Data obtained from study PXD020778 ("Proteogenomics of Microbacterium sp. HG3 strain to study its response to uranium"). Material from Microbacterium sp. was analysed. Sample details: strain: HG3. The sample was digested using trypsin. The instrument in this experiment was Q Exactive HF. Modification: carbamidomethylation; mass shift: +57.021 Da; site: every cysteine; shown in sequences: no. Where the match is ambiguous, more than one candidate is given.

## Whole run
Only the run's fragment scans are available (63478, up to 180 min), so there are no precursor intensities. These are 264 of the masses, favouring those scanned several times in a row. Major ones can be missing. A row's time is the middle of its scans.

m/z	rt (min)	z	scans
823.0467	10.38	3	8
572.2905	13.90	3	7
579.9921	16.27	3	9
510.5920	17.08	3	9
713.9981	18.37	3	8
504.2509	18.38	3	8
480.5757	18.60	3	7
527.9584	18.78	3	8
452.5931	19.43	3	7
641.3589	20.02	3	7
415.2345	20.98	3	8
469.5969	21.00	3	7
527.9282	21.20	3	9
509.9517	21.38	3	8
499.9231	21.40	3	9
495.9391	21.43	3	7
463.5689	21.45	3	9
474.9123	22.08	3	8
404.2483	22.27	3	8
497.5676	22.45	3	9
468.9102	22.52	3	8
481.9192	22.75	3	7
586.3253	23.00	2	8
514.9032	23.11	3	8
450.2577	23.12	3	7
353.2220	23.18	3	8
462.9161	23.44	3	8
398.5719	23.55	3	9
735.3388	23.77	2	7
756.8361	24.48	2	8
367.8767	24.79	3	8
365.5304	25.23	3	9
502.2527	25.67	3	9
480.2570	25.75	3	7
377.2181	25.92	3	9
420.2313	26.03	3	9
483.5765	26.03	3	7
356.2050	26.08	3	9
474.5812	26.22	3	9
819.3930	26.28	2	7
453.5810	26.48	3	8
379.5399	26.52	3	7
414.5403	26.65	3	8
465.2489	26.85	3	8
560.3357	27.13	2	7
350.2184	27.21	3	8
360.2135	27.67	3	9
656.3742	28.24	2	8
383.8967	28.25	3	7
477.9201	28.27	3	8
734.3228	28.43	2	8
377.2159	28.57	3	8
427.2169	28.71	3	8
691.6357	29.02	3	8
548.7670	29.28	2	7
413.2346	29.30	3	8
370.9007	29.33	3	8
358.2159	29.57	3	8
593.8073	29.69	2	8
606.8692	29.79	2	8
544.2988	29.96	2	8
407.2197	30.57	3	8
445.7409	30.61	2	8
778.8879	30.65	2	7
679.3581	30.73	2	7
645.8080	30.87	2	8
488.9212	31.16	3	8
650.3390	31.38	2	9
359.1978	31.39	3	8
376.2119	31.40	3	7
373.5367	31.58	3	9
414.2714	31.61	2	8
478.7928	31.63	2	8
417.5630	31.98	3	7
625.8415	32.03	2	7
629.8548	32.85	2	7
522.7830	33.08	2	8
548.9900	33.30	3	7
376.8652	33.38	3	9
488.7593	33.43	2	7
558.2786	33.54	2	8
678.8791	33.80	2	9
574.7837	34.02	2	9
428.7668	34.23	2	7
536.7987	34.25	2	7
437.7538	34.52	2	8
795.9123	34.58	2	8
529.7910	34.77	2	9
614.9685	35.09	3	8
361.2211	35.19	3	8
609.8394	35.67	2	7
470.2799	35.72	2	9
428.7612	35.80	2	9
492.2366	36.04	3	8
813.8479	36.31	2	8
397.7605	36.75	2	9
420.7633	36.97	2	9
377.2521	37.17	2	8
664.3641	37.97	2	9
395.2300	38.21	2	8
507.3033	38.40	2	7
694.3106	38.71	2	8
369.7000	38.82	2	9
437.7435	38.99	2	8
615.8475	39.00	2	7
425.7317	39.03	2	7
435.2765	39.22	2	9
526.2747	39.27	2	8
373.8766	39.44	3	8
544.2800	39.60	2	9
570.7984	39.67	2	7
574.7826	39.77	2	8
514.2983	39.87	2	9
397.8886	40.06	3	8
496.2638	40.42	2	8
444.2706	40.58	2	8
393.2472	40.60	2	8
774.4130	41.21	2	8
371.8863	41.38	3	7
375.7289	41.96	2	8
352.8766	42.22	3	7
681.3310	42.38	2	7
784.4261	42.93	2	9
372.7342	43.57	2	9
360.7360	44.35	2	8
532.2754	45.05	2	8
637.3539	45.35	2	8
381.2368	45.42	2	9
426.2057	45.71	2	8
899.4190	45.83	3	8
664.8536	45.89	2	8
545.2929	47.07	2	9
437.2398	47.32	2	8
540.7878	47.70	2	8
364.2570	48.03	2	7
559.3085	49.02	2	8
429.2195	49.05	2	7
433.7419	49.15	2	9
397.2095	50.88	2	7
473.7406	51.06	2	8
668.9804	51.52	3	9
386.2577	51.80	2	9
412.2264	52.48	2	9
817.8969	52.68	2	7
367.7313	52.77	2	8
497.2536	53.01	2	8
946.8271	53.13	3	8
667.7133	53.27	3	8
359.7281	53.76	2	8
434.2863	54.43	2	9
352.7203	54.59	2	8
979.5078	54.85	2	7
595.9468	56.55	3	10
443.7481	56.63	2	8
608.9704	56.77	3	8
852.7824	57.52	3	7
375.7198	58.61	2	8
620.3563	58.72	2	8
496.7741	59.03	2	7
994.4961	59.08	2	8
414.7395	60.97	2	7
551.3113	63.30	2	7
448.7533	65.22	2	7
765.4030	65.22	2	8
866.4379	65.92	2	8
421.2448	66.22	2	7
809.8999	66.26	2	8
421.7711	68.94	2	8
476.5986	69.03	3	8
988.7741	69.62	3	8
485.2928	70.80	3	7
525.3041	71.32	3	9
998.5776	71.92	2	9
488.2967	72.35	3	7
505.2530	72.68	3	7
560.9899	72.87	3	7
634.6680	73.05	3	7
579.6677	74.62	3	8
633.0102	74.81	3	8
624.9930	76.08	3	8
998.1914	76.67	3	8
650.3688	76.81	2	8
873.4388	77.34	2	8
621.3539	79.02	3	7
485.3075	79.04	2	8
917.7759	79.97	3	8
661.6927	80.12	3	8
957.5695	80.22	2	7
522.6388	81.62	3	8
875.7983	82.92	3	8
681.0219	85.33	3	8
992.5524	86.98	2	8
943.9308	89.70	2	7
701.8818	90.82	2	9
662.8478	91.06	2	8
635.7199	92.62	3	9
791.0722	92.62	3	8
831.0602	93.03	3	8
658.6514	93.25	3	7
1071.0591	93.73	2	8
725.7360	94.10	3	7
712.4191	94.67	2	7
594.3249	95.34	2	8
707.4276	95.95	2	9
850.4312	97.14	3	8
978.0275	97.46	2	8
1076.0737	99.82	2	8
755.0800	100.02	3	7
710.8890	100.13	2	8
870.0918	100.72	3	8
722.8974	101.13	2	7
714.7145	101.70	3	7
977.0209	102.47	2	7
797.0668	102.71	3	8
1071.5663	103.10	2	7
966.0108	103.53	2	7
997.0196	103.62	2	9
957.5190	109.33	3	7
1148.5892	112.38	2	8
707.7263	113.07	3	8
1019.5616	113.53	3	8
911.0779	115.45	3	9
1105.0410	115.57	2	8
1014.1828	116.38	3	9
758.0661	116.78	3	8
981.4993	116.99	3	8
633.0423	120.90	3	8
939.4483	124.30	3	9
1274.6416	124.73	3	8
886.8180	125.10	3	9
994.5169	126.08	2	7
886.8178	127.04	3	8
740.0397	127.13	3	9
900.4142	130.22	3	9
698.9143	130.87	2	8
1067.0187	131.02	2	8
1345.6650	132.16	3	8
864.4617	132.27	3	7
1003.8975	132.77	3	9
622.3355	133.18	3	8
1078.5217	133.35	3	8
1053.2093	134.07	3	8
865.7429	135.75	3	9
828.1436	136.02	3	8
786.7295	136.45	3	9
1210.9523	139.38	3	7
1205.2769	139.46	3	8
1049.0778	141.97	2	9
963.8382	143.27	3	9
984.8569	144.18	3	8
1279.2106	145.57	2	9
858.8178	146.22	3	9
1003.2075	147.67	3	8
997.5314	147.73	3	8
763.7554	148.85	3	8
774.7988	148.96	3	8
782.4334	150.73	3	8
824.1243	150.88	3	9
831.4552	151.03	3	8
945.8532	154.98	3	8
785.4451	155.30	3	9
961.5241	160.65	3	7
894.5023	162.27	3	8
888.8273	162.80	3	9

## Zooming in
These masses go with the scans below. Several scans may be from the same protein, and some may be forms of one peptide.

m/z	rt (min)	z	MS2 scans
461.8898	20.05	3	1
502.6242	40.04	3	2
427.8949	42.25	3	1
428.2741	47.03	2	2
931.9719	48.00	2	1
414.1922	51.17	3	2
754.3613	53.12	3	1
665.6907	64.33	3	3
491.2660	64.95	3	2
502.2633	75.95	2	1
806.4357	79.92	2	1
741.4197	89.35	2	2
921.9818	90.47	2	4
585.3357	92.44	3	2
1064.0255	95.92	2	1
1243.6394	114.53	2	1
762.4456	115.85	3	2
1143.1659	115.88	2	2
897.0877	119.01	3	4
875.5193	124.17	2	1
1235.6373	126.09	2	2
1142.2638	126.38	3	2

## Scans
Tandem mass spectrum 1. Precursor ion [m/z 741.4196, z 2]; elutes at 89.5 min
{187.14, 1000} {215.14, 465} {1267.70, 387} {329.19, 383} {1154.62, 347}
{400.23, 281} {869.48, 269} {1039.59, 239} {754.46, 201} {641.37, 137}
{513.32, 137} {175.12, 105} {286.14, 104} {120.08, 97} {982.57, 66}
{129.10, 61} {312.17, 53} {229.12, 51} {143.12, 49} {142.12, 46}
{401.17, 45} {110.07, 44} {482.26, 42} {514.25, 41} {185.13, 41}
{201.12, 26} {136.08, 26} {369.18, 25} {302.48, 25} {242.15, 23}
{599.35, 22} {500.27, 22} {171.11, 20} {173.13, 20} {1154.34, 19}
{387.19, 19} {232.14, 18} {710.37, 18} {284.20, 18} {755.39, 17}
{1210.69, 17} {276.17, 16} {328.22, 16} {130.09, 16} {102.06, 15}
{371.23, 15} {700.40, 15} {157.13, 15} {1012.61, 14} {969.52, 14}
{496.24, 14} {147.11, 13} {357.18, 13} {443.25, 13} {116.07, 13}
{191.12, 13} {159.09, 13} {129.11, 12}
Fragment annotation: 175.12 -> y1+ +R; 232.14 -> y2+ +G; 329.19 -> y3+ +P; 400.23 -> y4+ +A; 513.32 -> y5+ +I; 641.37 -> y6+ +Q; 754.46 -> y7+ +L; 869.48 -> y8+ +D; 982.57 -> y9+ +L; 1039.59 -> y10+ +G; 1154.62 -> y11+ +D; 1267.70 -> y12+ +I; 215.14 -> b2+ +TI; 328.22 -> b3+ +I; 443.25 -> b4+ +D; 500.27 -> b5+ +G; 969.52 -> b9+; 312.17 -> y3-NH3+; 482.26 -> b5-H2O+; 710.37 -> b7-H2O+; 187.14 -> a2+; 143.12 -> internal GL-CO; 157.13 -> internal IA-CO; 171.11 -> internal GL; 185.13 -> internal IA; 201.12 -> internal ID-CO; 229.12 -> internal ID; 242.15 -> internal LQ; 286.14 -> internal IDG; 357.18 -> internal DLQ; 401.17 -> internal DGLD; 129.11 -> imm(R)
Likeliest peptide: TIIDGLDLQIAPGR, almost certain
Protein: ABC transporter ATP-binding protein (NMQ05_01610, A0ACD4B6V6, Microbacterium maritypicum)

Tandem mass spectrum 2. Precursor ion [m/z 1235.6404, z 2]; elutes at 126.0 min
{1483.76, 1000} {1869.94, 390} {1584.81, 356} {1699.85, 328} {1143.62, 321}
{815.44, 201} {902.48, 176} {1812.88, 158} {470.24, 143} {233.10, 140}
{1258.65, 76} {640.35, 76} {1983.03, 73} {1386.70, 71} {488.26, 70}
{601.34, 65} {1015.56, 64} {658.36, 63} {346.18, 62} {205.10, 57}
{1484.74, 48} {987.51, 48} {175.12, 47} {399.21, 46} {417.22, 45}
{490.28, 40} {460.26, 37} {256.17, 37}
Fragment annotation: 175.12 -> y1+ +R; 490.28 -> y4+ +ALM; 815.44 -> y7+ +PVE; 902.48 -> y8+ +S; 1015.56 -> y9+ +L; 1143.62 -> y11+ +GA; 1258.65 -> y12+ +D; 1386.70 -> y14+ +GA; 1483.76 -> y15+ +P; 1584.81 -> y16+ +T; 1699.85 -> y17+ +D; 1869.94 -> y19+ +GL; 1983.03 -> y20+ +L; 233.10 -> b2+ +TM; 346.18 -> b3+ +L; 417.22 -> b4+ +A; 488.26 -> b5+ +A; 601.34 -> b6+ +L; 658.36 -> b7+ +G; 987.51 -> b10+ +LDT; 399.21 -> b4-H2O+; 470.24 -> b5-H2O+; 640.35 -> b7-H2O+; 205.10 -> a2+; 460.26 -> a5+; 256.17 -> internal LAA
Likeliest peptide: TMLAALGLDTPGADGALSPVEALMR, almost certain

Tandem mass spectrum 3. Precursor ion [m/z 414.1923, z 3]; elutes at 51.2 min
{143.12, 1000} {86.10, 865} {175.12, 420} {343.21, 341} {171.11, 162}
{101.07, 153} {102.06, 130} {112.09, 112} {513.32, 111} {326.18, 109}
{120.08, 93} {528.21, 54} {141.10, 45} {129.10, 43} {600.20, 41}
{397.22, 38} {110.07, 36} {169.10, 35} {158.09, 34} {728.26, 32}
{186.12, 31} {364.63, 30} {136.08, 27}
Fragment annotation: none
Likeliest peptide: unknown

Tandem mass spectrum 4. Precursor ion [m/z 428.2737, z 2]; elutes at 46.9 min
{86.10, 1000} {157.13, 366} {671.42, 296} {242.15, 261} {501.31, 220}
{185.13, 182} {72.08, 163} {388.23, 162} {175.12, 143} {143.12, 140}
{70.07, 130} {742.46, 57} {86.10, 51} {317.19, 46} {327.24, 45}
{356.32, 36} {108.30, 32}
Fragment annotation: 175.12 -> y1+ +R; 317.19 -> y3+ +AA; 388.23 -> y4+ +A; 501.31 -> y5+ +L; 671.42 -> y7+ +GL; 742.46 -> y8+ +A; 185.13 -> b2+ +LA; 242.15 -> b3+ +G; 157.13 -> a2+; 86.10 -> imm(L/I)
Likeliest peptide: LAGLLAAAR, almost certain

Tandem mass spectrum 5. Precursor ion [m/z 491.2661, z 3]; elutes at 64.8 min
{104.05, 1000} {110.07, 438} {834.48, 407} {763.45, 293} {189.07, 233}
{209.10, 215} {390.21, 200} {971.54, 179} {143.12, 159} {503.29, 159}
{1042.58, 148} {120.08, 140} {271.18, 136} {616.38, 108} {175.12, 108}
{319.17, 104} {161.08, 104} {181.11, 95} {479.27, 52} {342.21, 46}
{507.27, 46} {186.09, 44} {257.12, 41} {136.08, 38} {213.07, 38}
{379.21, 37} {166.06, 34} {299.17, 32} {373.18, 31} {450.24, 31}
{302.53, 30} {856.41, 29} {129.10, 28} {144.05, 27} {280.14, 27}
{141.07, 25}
Fragment annotation: 175.12 -> y1+ +R; 319.17 -> y3+ +GS; 390.21 -> y4+ +A; 503.29 -> y5+ +L; 616.38 -> y6+ +L; 763.45 -> y7+ +F; 834.48 -> y8+ +A; 971.54 -> y9+ +H; 1042.58 -> y10+ +A; 189.07 -> b2+ +MG; 856.41 -> b9+; 373.18 -> y4-NH3+; 161.08 -> a2+; 181.11 -> internal AH-CO; 186.09 -> internal GAG; 209.10 -> internal AH; 280.14 -> internal AHA; 299.17 -> internal GAGI; 379.21 -> internal GIAH; 104.05 -> imm(M); 110.07 -> imm(H); 120.08 -> imm(F)
Likeliest peptide: MGAGIAHAFLLAGSR, almost certain
Protein: 3-hydroxyacyl-CoA dehydrogenase family protein (PWF71_05105, A0AAJ6AQP4, Microbacterium maritypicum)

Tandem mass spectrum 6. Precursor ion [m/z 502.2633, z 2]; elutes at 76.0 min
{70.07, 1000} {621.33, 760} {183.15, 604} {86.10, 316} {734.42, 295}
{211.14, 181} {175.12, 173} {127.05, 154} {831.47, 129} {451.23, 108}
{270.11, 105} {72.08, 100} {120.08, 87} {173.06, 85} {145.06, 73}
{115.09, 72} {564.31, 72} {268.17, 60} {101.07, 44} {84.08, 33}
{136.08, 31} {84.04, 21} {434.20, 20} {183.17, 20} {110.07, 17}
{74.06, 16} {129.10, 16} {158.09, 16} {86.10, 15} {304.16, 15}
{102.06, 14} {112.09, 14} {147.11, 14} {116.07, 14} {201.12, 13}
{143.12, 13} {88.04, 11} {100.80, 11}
Fragment annotation: 175.12 -> y1+ +R; 304.16 -> y2+ +E; 451.23 -> y3+ +F; 564.31 -> y4+ +L; 621.33 -> y5+ +G; 734.42 -> y6+ +L; 831.47 -> y7+ +P; 173.06 -> b2+ +GD; 270.11 -> b3+ +P; 158.09 -> y1-NH3+; 434.20 -> y3-NH3+; 145.06 -> a2+; 183.15 -> internal PL-CO; 211.14 -> internal PL; 268.17 -> internal PLG; 70.07 -> imm(P); 84.04 -> imm(E-H2O); 86.10 -> imm(L/I); 88.04 -> imm(D); 102.06 -> imm(E); 112.09 -> imm(R-NH3); 120.08 -> imm(F)
Likeliest peptide: GDPLGLFER, almost certain
Protein: DUF58 domain-containing protein (F6W70_12115, A0AAD3ZY18, Microbacterium maritypicum)

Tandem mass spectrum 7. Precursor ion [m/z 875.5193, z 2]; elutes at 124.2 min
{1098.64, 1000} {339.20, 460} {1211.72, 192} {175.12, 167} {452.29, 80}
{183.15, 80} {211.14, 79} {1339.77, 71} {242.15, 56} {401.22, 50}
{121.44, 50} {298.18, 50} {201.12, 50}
Fragment annotation: 175.12 -> y1+ +R; 1098.64 -> y9+; 1211.72 -> y10+ +L; 1339.77 -> y11+ +Q; 201.12 -> b2+ +SL; 298.18 -> b3+ +P; 183.15 -> internal LP-CO; 211.14 -> internal LP; 242.15 -> internal LQ; 339.20 -> internal PLQ; 452.29 -> internal LPLQ
Likeliest peptide: SLPLQLPENMLLLIR, highly likely
Protein: AarF/UbiB family protein (PWF71_01245, A0AAJ5VBQ2, Microbacterium maritypicum)

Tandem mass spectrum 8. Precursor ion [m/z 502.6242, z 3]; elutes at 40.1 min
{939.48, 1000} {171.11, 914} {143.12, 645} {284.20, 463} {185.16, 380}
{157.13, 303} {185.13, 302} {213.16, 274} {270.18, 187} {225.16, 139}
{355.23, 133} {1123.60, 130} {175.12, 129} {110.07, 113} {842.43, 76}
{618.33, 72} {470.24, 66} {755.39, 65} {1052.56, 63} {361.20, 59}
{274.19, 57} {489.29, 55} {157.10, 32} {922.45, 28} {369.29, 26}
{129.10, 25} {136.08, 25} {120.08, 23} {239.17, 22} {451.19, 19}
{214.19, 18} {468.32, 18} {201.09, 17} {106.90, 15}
Fragment annotation: 175.12 -> y1+ +R; 361.20 -> y2+ +W; 489.29 -> y3+ +K; 618.33 -> y4+ +E; 755.39 -> y5+ +H; 842.43 -> y6+ +S; 939.48 -> y7+ +P; 470.24 -> y7++; 1052.56 -> y8+ +I; 1123.60 -> y9+ +A; 171.11 -> b2+ +VA; 270.18 -> b3+ +V; 922.45 -> y7-NH3+; 143.12 -> a2+; 157.13 -> internal IA-CO; 185.13 -> internal IA; 185.16 -> internal VI-CO; 213.16 -> internal VI; 284.20 -> internal AVI; 355.23 -> internal AVIA; 110.07 -> imm(H)
Likeliest peptide: VAVIAIPSHEKWR, almost certain

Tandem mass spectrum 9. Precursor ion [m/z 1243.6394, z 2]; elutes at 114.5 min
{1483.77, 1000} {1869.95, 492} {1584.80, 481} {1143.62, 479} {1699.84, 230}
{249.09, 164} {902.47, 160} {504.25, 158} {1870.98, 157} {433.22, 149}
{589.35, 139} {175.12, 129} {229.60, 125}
Compared with scan 2, this peptide measures about 16.00 Da heavier. The peaks in common include that scan's y1+, y11+, y15+, y17+ and y19+. Moved by the same mass: scan 2's b2+ to 249.09, b4+ to 433.22, b5+ to 504.25.
Fragment annotation: 175.12 -> y1+ +R; 1143.62 -> y11+; 1483.77 -> y15+; 1699.84 -> y17+ +DT; 1869.95 -> y19+ +GL; 249.09 -> b2+ +TM(+15.99); 433.22 -> b4+ +LA; 504.25 -> b5+ +A; 902.47 -> b9+; 1584.80 -> b17+
Likeliest peptide: TM(+15.99)LAALGLDTPGADGALSPVEALMR, highly likely

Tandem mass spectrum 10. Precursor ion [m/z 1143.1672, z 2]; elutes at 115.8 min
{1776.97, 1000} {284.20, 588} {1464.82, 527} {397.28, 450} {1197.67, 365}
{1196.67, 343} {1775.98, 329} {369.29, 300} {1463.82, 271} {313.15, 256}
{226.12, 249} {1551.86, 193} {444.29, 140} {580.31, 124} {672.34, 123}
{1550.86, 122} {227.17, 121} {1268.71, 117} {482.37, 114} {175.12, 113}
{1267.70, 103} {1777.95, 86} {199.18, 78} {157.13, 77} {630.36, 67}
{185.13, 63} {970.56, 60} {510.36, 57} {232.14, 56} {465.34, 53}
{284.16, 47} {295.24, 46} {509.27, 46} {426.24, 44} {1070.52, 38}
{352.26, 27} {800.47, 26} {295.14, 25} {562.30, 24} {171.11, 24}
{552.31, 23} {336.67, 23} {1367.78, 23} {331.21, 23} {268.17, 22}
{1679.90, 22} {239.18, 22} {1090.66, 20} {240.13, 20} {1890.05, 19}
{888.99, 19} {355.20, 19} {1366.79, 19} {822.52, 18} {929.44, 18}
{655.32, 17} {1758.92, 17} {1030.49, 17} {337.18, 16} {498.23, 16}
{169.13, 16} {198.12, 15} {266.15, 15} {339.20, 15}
Fragment annotation: 175.12 -> y1+ +R; 232.14 -> y2+ +G; 331.21 -> y3+ +V; 444.29 -> y4+ +L; 630.36 -> y6+ +AD; 800.47 -> y8+ +AV; 970.56 -> y10+ +GI; 1196.67 -> y12+ +PE; 1267.70 -> y13+ +A; 1366.79 -> y14+ +V; 1463.82 -> y15+ +P; 1550.86 -> y16+ +S; 1775.98 -> y18+ +PQ; 227.17 -> b2+ +IL; 284.20 -> b3+ +G; 397.28 -> b4+ +L; 510.36 -> b5+ +L; 822.52 -> b8+ +PQS; 1758.92 -> y18-NH3+; 199.18 -> a2+; 369.29 -> a4+; 482.37 -> a5+; 157.13 -> internal IA-CO; 171.11 -> internal LG; 185.13 -> internal IA; 198.12 -> internal PQ-CO; 226.12 -> internal PQ; 266.15 -> internal SPV-H2O; 268.17 -> internal PVA; 284.16 -> internal SPV; 295.14 -> internal PQS-H2O; 313.15 -> internal PQS; 339.20 -> internal LPQ; 355.20 -> internal SPVA; 426.24 -> internal LPQS; 509.27 -> internal PQSPV; 580.31 -> internal PQSPVA; 1197.67 -> y12+ isotope; 1268.71 -> y13+ isotope; 1367.78 -> y14+ isotope; 1551.86 -> y16+ isotope
Likeliest peptide: ILGLLPQSPVAPEGIAVADLVGR, almost certain
Protein: ABC transporter ATP-binding protein (NMQ05_01610, A0ACD4B6V6, Microbacterium maritypicum)

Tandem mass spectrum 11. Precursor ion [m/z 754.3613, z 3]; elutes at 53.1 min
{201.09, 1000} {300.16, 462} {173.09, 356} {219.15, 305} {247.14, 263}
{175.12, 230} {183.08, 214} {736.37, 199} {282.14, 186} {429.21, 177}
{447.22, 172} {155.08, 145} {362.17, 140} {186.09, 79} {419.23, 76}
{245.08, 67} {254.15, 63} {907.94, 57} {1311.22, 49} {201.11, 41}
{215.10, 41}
Fragment annotation: 175.12 -> y1+ +R; 201.09 -> b2+ +EA; 300.16 -> b3+ +V; 447.22 -> b4+ +F; 183.08 -> b2-H2O+; 282.14 -> b3-H2O+; 429.21 -> b4-H2O+; 173.09 -> a2+; 419.23 -> a4+; 155.08 -> internal PG; 215.10 -> internal VD; 219.15 -> internal VF-CO; 245.08 -> internal DE; 247.14 -> internal VF; 362.17 -> internal FVD
Likeliest peptide: EAVFVDEPGPSSDEAREIASR, highly likely
Protein: Oligoribonuclease (orn, A0ACD4B1E9, Microbacterium maritypicum)

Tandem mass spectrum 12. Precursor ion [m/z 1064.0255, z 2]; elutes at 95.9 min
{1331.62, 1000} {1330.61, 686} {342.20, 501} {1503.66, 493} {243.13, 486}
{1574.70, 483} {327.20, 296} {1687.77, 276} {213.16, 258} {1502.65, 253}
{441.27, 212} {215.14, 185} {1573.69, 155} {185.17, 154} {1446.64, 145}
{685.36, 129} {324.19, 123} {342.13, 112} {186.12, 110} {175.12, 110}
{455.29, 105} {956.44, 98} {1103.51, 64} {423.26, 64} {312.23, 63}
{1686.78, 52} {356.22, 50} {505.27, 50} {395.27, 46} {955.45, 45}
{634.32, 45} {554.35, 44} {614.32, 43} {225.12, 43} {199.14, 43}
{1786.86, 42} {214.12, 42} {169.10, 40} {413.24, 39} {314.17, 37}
Fragment annotation: 175.12 -> y1+ +R; 505.27 -> y5+; 634.32 -> y6+ +E; 955.45 -> y9+ +TGY; 1330.61 -> y12+ +PMF; 1502.65 -> y14+ +GD; 1573.69 -> y15+ +A; 1686.78 -> y16+ +L; 243.13 -> b2+ +EL; 342.20 -> b3+ +V; 441.27 -> b4+ +V; 554.35 -> b5+ +L; 225.12 -> b2-H2O+; 324.19 -> b3-H2O+; 423.26 -> b4-H2O+; 215.14 -> a2+; 185.17 -> internal LV-CO; 199.14 -> internal VV; 213.16 -> internal LV; 312.23 -> internal LVV; 1331.62 -> y12+ isotope
Likeliest peptide: ELVVLAGDPMFTGYETTGAR, almost certain
Protein: Fumarylacetoacetate hydrolase family protein (NMQ05_10020, A0ACD4B1T4, Microbacterium maritypicum)

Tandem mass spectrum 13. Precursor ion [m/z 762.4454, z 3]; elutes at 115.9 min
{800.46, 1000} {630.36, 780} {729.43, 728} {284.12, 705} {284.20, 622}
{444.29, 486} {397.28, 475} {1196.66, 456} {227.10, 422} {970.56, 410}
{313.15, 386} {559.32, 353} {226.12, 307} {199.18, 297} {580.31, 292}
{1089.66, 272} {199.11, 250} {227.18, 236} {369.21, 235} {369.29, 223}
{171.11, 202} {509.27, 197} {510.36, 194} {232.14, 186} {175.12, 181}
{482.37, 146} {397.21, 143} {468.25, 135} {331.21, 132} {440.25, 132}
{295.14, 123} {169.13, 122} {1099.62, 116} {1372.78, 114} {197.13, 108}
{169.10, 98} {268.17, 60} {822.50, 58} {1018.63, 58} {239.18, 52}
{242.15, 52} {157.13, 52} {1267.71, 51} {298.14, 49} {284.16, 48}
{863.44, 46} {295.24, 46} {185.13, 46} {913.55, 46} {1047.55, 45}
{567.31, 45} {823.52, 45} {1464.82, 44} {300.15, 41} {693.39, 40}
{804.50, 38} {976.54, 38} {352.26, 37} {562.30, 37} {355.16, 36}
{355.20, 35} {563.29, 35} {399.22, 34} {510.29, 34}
Same neutral mass as scan 10, in a different charge state and at about the same time. Recurring here: that scan's y2+, y3+, y4+, y6+, y8+, y10+, y12+ and y13+.
Fragment annotation: 175.12 -> y1+ +R; 232.14 -> y2+ +G; 331.21 -> y3+ +V; 444.29 -> y4+ +L; 559.32 -> y5+ +D; 630.36 -> y6+ +A; 729.43 -> y7+ +V; 800.46 -> y8+ +A; 913.55 -> y9+ +I; 970.56 -> y10+ +G; 1099.62 -> y11+ +E; 1196.66 -> y12+ +P; 1267.71 -> y13+ +A; 227.18 -> b2+ +IL; 284.20 -> b3+ +G; 397.28 -> b4+ +L; 510.36 -> b5+ +L; 822.50 -> b8+ +PQS; 1018.63 -> b10+ +PV; 1089.66 -> b11+ +A; 1372.78 -> b14+ +PEG; 804.50 -> b8-H2O+; 199.18 -> a2+; 369.29 -> a4+; 482.37 -> a5+; 157.13 -> internal IA-CO; 169.10 -> internal AP; 169.13 -> internal PV-CO; 171.11 -> internal LG; 185.13 -> internal IA; 197.13 -> internal PV; 199.11 -> internal PE-CO; 226.12 -> internal PQ; 227.10 -> internal PE; 242.15 -> internal GIA; 268.17 -> internal PVA; 284.12 -> internal PEG; 284.16 -> internal SPV; 295.14 -> internal PQS-H2O; 298.14 -> internal APE; 300.15 -> internal EGI; 313.15 -> internal PQS; 355.20 -> internal SPVA; 397.21 -> internal VAPE; 399.22 -> internal VADL; 468.25 -> internal PEGIA; 509.27 -> internal PQSPV; 567.31 -> internal PEGIAV; 580.31 -> internal PQSPVA
Likeliest peptide: ILGLLPQSPVAPEGIAVADLVGR, almost certain
Protein: ABC transporter ATP-binding protein (NMQ05_01610, A0ACD4B6V6, Microbacterium maritypicum)

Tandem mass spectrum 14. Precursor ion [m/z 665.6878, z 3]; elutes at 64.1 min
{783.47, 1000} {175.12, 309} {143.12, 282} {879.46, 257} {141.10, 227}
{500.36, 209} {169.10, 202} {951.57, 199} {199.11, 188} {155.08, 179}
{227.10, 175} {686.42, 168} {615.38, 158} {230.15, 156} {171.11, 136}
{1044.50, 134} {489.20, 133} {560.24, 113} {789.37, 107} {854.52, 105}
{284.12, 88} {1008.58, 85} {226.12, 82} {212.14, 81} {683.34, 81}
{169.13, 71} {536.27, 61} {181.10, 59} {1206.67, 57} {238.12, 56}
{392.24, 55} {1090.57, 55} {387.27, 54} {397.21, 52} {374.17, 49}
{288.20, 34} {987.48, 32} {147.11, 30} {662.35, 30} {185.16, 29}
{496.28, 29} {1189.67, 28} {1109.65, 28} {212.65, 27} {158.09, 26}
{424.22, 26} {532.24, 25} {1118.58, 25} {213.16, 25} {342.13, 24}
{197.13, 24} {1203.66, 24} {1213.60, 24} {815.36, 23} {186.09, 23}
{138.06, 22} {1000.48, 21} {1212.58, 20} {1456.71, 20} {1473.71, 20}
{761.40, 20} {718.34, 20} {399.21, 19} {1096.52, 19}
Fragment annotation: 175.12 -> y1+ +R; 288.20 -> y2+ +I; 387.27 -> y3+ +V; 500.36 -> y4+ +L; 615.38 -> y5+ +D; 686.42 -> y6+ +A; 783.47 -> y7+ +P; 392.24 -> y7++; 854.52 -> y8+ +A; 951.57 -> y9+ +P; 1008.58 -> y10+ +G; 1109.65 -> y11+ +T; 1206.67 -> y12+ +P; 230.15 -> b2+ +TK; 718.34 -> b6+; 789.37 -> b7+ +A; 987.48 -> b9+ +PT; 1044.50 -> b10+ +G; 1212.58 -> b12+ +PA; 158.09 -> y1-NH3+; 496.28 -> y10-NH3++; 1189.67 -> y12-NH3+; 761.40 -> y15-H2O++; 212.14 -> b2-H2O+; 141.10 -> internal AP-CO; 155.08 -> internal GP; 169.10 -> internal AP; 171.11 -> internal PT-CO; 181.10 -> internal PT-H2O; 185.16 -> internal LV-CO; 199.11 -> internal PT; 213.16 -> internal LV; 226.12 -> internal GPA; 227.10 -> internal PE; 284.12 -> internal DAP; 374.17 -> internal PEF; 397.21 -> internal PADL; 424.22 -> internal PTGPA; 489.20 -> internal PEFD; 560.24 -> internal PEFDA
Likeliest peptide: TKPEFDAPTGPAPADLVIR, almost certain

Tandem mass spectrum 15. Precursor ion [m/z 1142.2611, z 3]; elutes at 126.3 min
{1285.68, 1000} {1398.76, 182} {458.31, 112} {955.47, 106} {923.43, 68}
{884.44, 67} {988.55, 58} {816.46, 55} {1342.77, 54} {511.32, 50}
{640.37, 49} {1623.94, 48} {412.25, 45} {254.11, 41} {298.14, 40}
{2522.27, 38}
Fragment annotation: 458.31 -> y4+; 816.46 -> y8+; 988.55 -> y10+ +AT; 1285.68 -> y13+ +PAE; 1398.76 -> y14+ +L; 511.32 -> b6+; 640.37 -> b7+ +E; 884.44 -> b9+ +ED; 955.47 -> b10+ +A; 298.14 -> internal PAE
Likeliest peptide: VVGAALEEDAPWGDLTSTTLLPAEATATADLVAR, highly likely

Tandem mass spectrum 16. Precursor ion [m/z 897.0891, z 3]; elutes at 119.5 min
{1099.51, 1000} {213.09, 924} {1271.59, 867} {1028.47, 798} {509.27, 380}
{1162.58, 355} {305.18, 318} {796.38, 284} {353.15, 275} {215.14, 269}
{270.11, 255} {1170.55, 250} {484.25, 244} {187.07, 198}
Fragment annotation: 305.18 -> y3+ +SAK; 509.27 -> y5+ +GF; 796.38 -> y8+ +DTA; 1028.47 -> y10+ +MT; 1099.51 -> y11+ +A; 1170.55 -> y12+ +A; 1271.59 -> y13+ +T; 187.07 -> b2+ +EG; 270.11 -> b3-H2O+; 484.25 -> b5-H2O+; 215.14 -> internal TI
Likeliest peptide: EGTTIDGATLAECVTAAMTDTAGFSAK, highly likely

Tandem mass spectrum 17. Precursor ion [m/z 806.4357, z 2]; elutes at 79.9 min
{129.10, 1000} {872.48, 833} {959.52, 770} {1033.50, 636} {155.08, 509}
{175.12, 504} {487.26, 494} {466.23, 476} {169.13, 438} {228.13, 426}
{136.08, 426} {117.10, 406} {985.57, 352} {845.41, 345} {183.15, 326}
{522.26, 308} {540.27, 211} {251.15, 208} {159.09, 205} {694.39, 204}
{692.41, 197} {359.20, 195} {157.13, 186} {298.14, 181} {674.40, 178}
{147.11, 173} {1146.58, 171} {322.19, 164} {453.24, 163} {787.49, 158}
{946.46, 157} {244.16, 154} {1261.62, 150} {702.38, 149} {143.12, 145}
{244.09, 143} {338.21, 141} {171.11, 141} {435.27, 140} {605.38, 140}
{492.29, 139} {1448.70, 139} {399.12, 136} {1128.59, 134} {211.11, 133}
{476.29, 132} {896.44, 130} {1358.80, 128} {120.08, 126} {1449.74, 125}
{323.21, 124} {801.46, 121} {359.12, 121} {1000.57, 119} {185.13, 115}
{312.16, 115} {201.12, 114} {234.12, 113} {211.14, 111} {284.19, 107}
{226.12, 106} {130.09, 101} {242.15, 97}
Fragment annotation: 147.11 -> y1+ +K; 244.16 -> y2+ +P; 702.38 -> y6+; 801.46 -> y7+ +V; 872.48 -> y8+ +A; 959.52 -> y9+ +S; 338.21 -> b3+ +(-17.03)-QLL; 453.24 -> b4+ +D; 540.27 -> b5+ +S; 129.10 -> y1-H2O+; 130.09 -> y1-NH3+; 522.26 -> b5-H2O+
Likeliest peptide: (-17.03)-QLLDSLSAVENSKPK, almost certain
Protein: DUF58 domain-containing protein (F6W70_12115, A0AAD3ZY18, Microbacterium maritypicum)

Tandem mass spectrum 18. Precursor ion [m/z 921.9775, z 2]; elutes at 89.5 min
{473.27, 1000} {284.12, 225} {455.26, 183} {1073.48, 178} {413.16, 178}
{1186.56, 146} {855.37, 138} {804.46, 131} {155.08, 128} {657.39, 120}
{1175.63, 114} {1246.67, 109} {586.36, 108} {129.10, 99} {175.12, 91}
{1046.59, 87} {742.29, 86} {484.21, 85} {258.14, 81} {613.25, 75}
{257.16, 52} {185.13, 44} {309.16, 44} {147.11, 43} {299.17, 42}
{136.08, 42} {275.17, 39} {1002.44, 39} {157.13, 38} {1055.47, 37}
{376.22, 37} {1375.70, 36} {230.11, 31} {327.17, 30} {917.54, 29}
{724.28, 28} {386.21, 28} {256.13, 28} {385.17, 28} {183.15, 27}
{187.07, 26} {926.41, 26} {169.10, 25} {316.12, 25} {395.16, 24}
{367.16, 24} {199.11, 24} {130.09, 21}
Fragment annotation: 147.11 -> y1+ +K; 275.17 -> y2+ +Q; 376.22 -> y3+ +T; 473.27 -> y4+ +P; 586.36 -> y5+ +I; 657.39 -> y6+ +A; 804.46 -> y7+ +F; 917.54 -> y8+ +L; 1046.59 -> y9+ +E; 1175.63 -> y10+ +E; 1246.67 -> y11+ +A; 1375.70 -> y12+ +E; 185.13 -> b2+ +LA; 926.41 -> b9+; 1186.56 -> b11+ +LF; 129.10 -> y1-H2O+; 130.09 -> y1-NH3+; 257.16 -> y2-H2O+; 258.14 -> y2-NH3+; 455.26 -> y4-H2O+; 157.13 -> a2+; 155.08 -> internal PG; 169.10 -> internal AP; 187.07 -> internal GE; 199.11 -> internal PT; 230.11 -> internal TQ; 284.12 -> internal PGE; 309.16 -> internal PTQ-H2O; 316.12 -> internal GEE; 327.17 -> internal PTQ; 413.16 -> internal PGEE; 484.21 -> internal PGEEA; 613.25 -> internal PGEEAE
Likeliest peptide: LAPGEEAEELFAIPTQK, almost certain
Protein: DUF58 domain-containing protein (F6W70_12115, A0AAD3ZY18, Microbacterium maritypicum)

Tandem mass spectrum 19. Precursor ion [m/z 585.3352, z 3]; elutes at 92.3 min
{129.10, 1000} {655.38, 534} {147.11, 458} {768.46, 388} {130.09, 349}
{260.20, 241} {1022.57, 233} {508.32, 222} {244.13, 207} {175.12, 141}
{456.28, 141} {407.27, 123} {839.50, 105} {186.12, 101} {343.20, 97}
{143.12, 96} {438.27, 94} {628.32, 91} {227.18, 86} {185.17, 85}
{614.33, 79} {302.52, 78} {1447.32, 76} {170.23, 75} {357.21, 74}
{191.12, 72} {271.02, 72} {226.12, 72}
Fragment annotation: 147.11 -> y1+ +K; 260.20 -> y2+ +L; 407.27 -> y3+ +F; 508.32 -> y4+ +T; 655.38 -> y5+ +F; 768.46 -> y6+ +L; 343.20 -> b3+ +VDK; 456.28 -> b4+ +I; 839.50 -> b9+; 129.10 -> y1-H2O+; 130.09 -> y1-NH3+; 1022.57 -> y10-CH4SO+; 438.27 -> b4-H2O+; 227.18 -> internal IL; 244.13 -> internal DK
Likeliest peptide: VDKILVGGGM(+15.99)LFTFLK, almost certain

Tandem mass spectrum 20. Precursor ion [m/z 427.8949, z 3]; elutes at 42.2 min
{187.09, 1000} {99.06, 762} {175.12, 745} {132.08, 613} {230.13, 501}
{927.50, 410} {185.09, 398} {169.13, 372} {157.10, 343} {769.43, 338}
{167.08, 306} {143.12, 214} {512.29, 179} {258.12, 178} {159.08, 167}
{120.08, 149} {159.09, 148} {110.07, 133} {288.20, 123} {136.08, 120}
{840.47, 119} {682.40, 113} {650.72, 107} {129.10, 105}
Fragment annotation: 175.12 -> y1+ +R; 288.20 -> y2+ +L; 512.29 -> y4+ +SH; 682.40 -> y6+ +GI; 769.43 -> y7+ +S; 840.47 -> y8+ +A; 927.50 -> y9+ +S; 258.12 -> b2+ +AW; 230.13 -> a2+; 110.07 -> imm(H); 159.09 -> imm(W)
Likeliest peptide: AWPSASGISHLR, almost certain

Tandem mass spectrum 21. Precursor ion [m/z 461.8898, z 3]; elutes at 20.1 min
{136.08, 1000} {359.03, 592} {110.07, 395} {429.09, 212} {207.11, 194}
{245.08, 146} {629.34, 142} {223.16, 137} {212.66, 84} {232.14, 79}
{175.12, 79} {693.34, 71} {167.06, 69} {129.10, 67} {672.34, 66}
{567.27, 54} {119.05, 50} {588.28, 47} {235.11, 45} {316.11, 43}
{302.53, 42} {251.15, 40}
Fragment annotation: 175.12 -> y1+ +R; 232.14 -> y2+ +G; 693.34 -> y6+; 235.11 -> b2+ +YA; 629.34 -> y6-CH4SO+; 207.11 -> a2+; 245.08 -> internal DE; 316.11 -> internal ADE; 136.08 -> imm(Y)
Likeliest peptide: YADELVAM(+15.99)KDGR, highly likely
Protein: ABC transporter ATP-binding protein (NMQ05_01610, A0ACD4B6V6, Microbacterium maritypicum)

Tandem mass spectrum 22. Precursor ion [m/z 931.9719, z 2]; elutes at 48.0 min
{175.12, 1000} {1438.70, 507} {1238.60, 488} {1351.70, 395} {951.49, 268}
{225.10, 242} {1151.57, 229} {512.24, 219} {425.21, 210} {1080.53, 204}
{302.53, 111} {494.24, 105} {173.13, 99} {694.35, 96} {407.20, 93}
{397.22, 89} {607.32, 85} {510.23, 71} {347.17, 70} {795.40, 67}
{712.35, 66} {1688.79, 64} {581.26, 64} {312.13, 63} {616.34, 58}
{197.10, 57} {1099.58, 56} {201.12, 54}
Fragment annotation: 175.12 -> y1+ +R; 347.17 -> y3+ +GD; 510.23 -> y4+ +Y; 581.26 -> y5+ +A; 694.35 -> y6+ +L; 795.40 -> y7+ +T; 951.49 -> y9+ +GV; 1080.53 -> y10+ +E; 1151.57 -> y11+ +A; 1238.60 -> y12+ +S; 1351.70 -> y13+ +L; 1438.70 -> y14+ +S; 201.12 -> b2+ +TV; 425.21 -> b4+ +SH; 512.24 -> b5+ +S; 1688.79 -> b17+; 407.20 -> b4-H2O+; 494.24 -> b5-H2O+; 607.32 -> b6-H2O+; 173.13 -> a2+; 397.22 -> a4+; 197.10 -> internal SH-CO; 225.10 -> internal SH; 312.13 -> internal SHS
Likeliest peptide: TVSHSLSAEGVTLAYGDR, highly likely
Protein: ABC transporter ATP-binding protein (NMQ05_01610, A0ACD4B6V6, Microbacterium maritypicum)

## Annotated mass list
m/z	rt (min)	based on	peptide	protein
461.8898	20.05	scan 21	YADELVAM(+15.99)KDGR	ABC transporter ATP-binding protein (A0ACD4B6V6)
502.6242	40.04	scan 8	VAVIAIPSHEKWR	-
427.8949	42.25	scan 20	AWPSASGISHLR	-
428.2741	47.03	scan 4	LAGLLAAAR	-
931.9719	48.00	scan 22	TVSHSLSAEGVTLAYGDR	ABC transporter ATP-binding protein (A0ACD4B6V6)
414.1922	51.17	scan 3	not assigned	-
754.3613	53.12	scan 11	EAVFVDEPGPSSDEAREIASR	orn
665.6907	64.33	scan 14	TKPEFDAPTGPAPADLVIR	-
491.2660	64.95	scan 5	MGAGIAHAFLLAGSR	3-hydroxyacyl-CoA dehydrogenase family protein (A0AAJ6AQP4)
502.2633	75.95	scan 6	GDPLGLFER	DUF58 domain-containing protein (A0AAD3ZY18)
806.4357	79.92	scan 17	(-17.03)-QLLDSLSAVENSKPK	DUF58 domain-containing protein (A0AAD3ZY18)
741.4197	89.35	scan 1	TIIDGLDLQIAPGR	ABC transporter ATP-binding protein (A0ACD4B6V6)
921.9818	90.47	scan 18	LAPGEEAEELFAIPTQK	DUF58 domain-containing protein (A0AAD3ZY18)
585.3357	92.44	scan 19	VDKILVGGGM(+15.99)LFTFLK	-
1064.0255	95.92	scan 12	ELVVLAGDPMFTGYETTGAR	Fumarylacetoacetate hydrolase family protein (A0ACD4B1T4)
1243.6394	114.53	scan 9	TM(+15.99)LAALGLDTPGADGALSPVEALMR	-
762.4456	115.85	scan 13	ILGLLPQSPVAPEGIAVADLVGR	ABC transporter ATP-binding protein (A0ACD4B6V6)
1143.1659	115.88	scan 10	ILGLLPQSPVAPEGIAVADLVGR	ABC transporter ATP-binding protein (A0ACD4B6V6)
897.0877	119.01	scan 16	EGTTIDGATLAECVTAAMTDTAGFSAK	-
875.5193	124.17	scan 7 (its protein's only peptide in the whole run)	SLPLQLPENMLLLIR	AarF/UbiB family protein (A0AAJ5VBQ2) (rests on one peptide)
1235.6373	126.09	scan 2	TMLAALGLDTPGADGALSPVEALMR	-
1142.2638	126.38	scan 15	VVGAALEEDAPWGDLTSTTLLPAEATATADLVAR	-

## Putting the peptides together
- Scans 1, 10, 13, 21 and 22: 4 peptides of ABC transporter ATP-binding protein (NMQ05_01610, A0ACD4B6V6, Microbacterium maritypicum). These scans cover residues 2-33, 81-103 and 209-220 of its 266 residues.
- Scans 6, 17 and 18: 3 peptides of DUF58 domain-containing protein (F6W70_12115, A0AAD3ZY18, Microbacterium maritypicum). These scans cover residues 143-159, 173-181 and 319-333 of its 420 residues.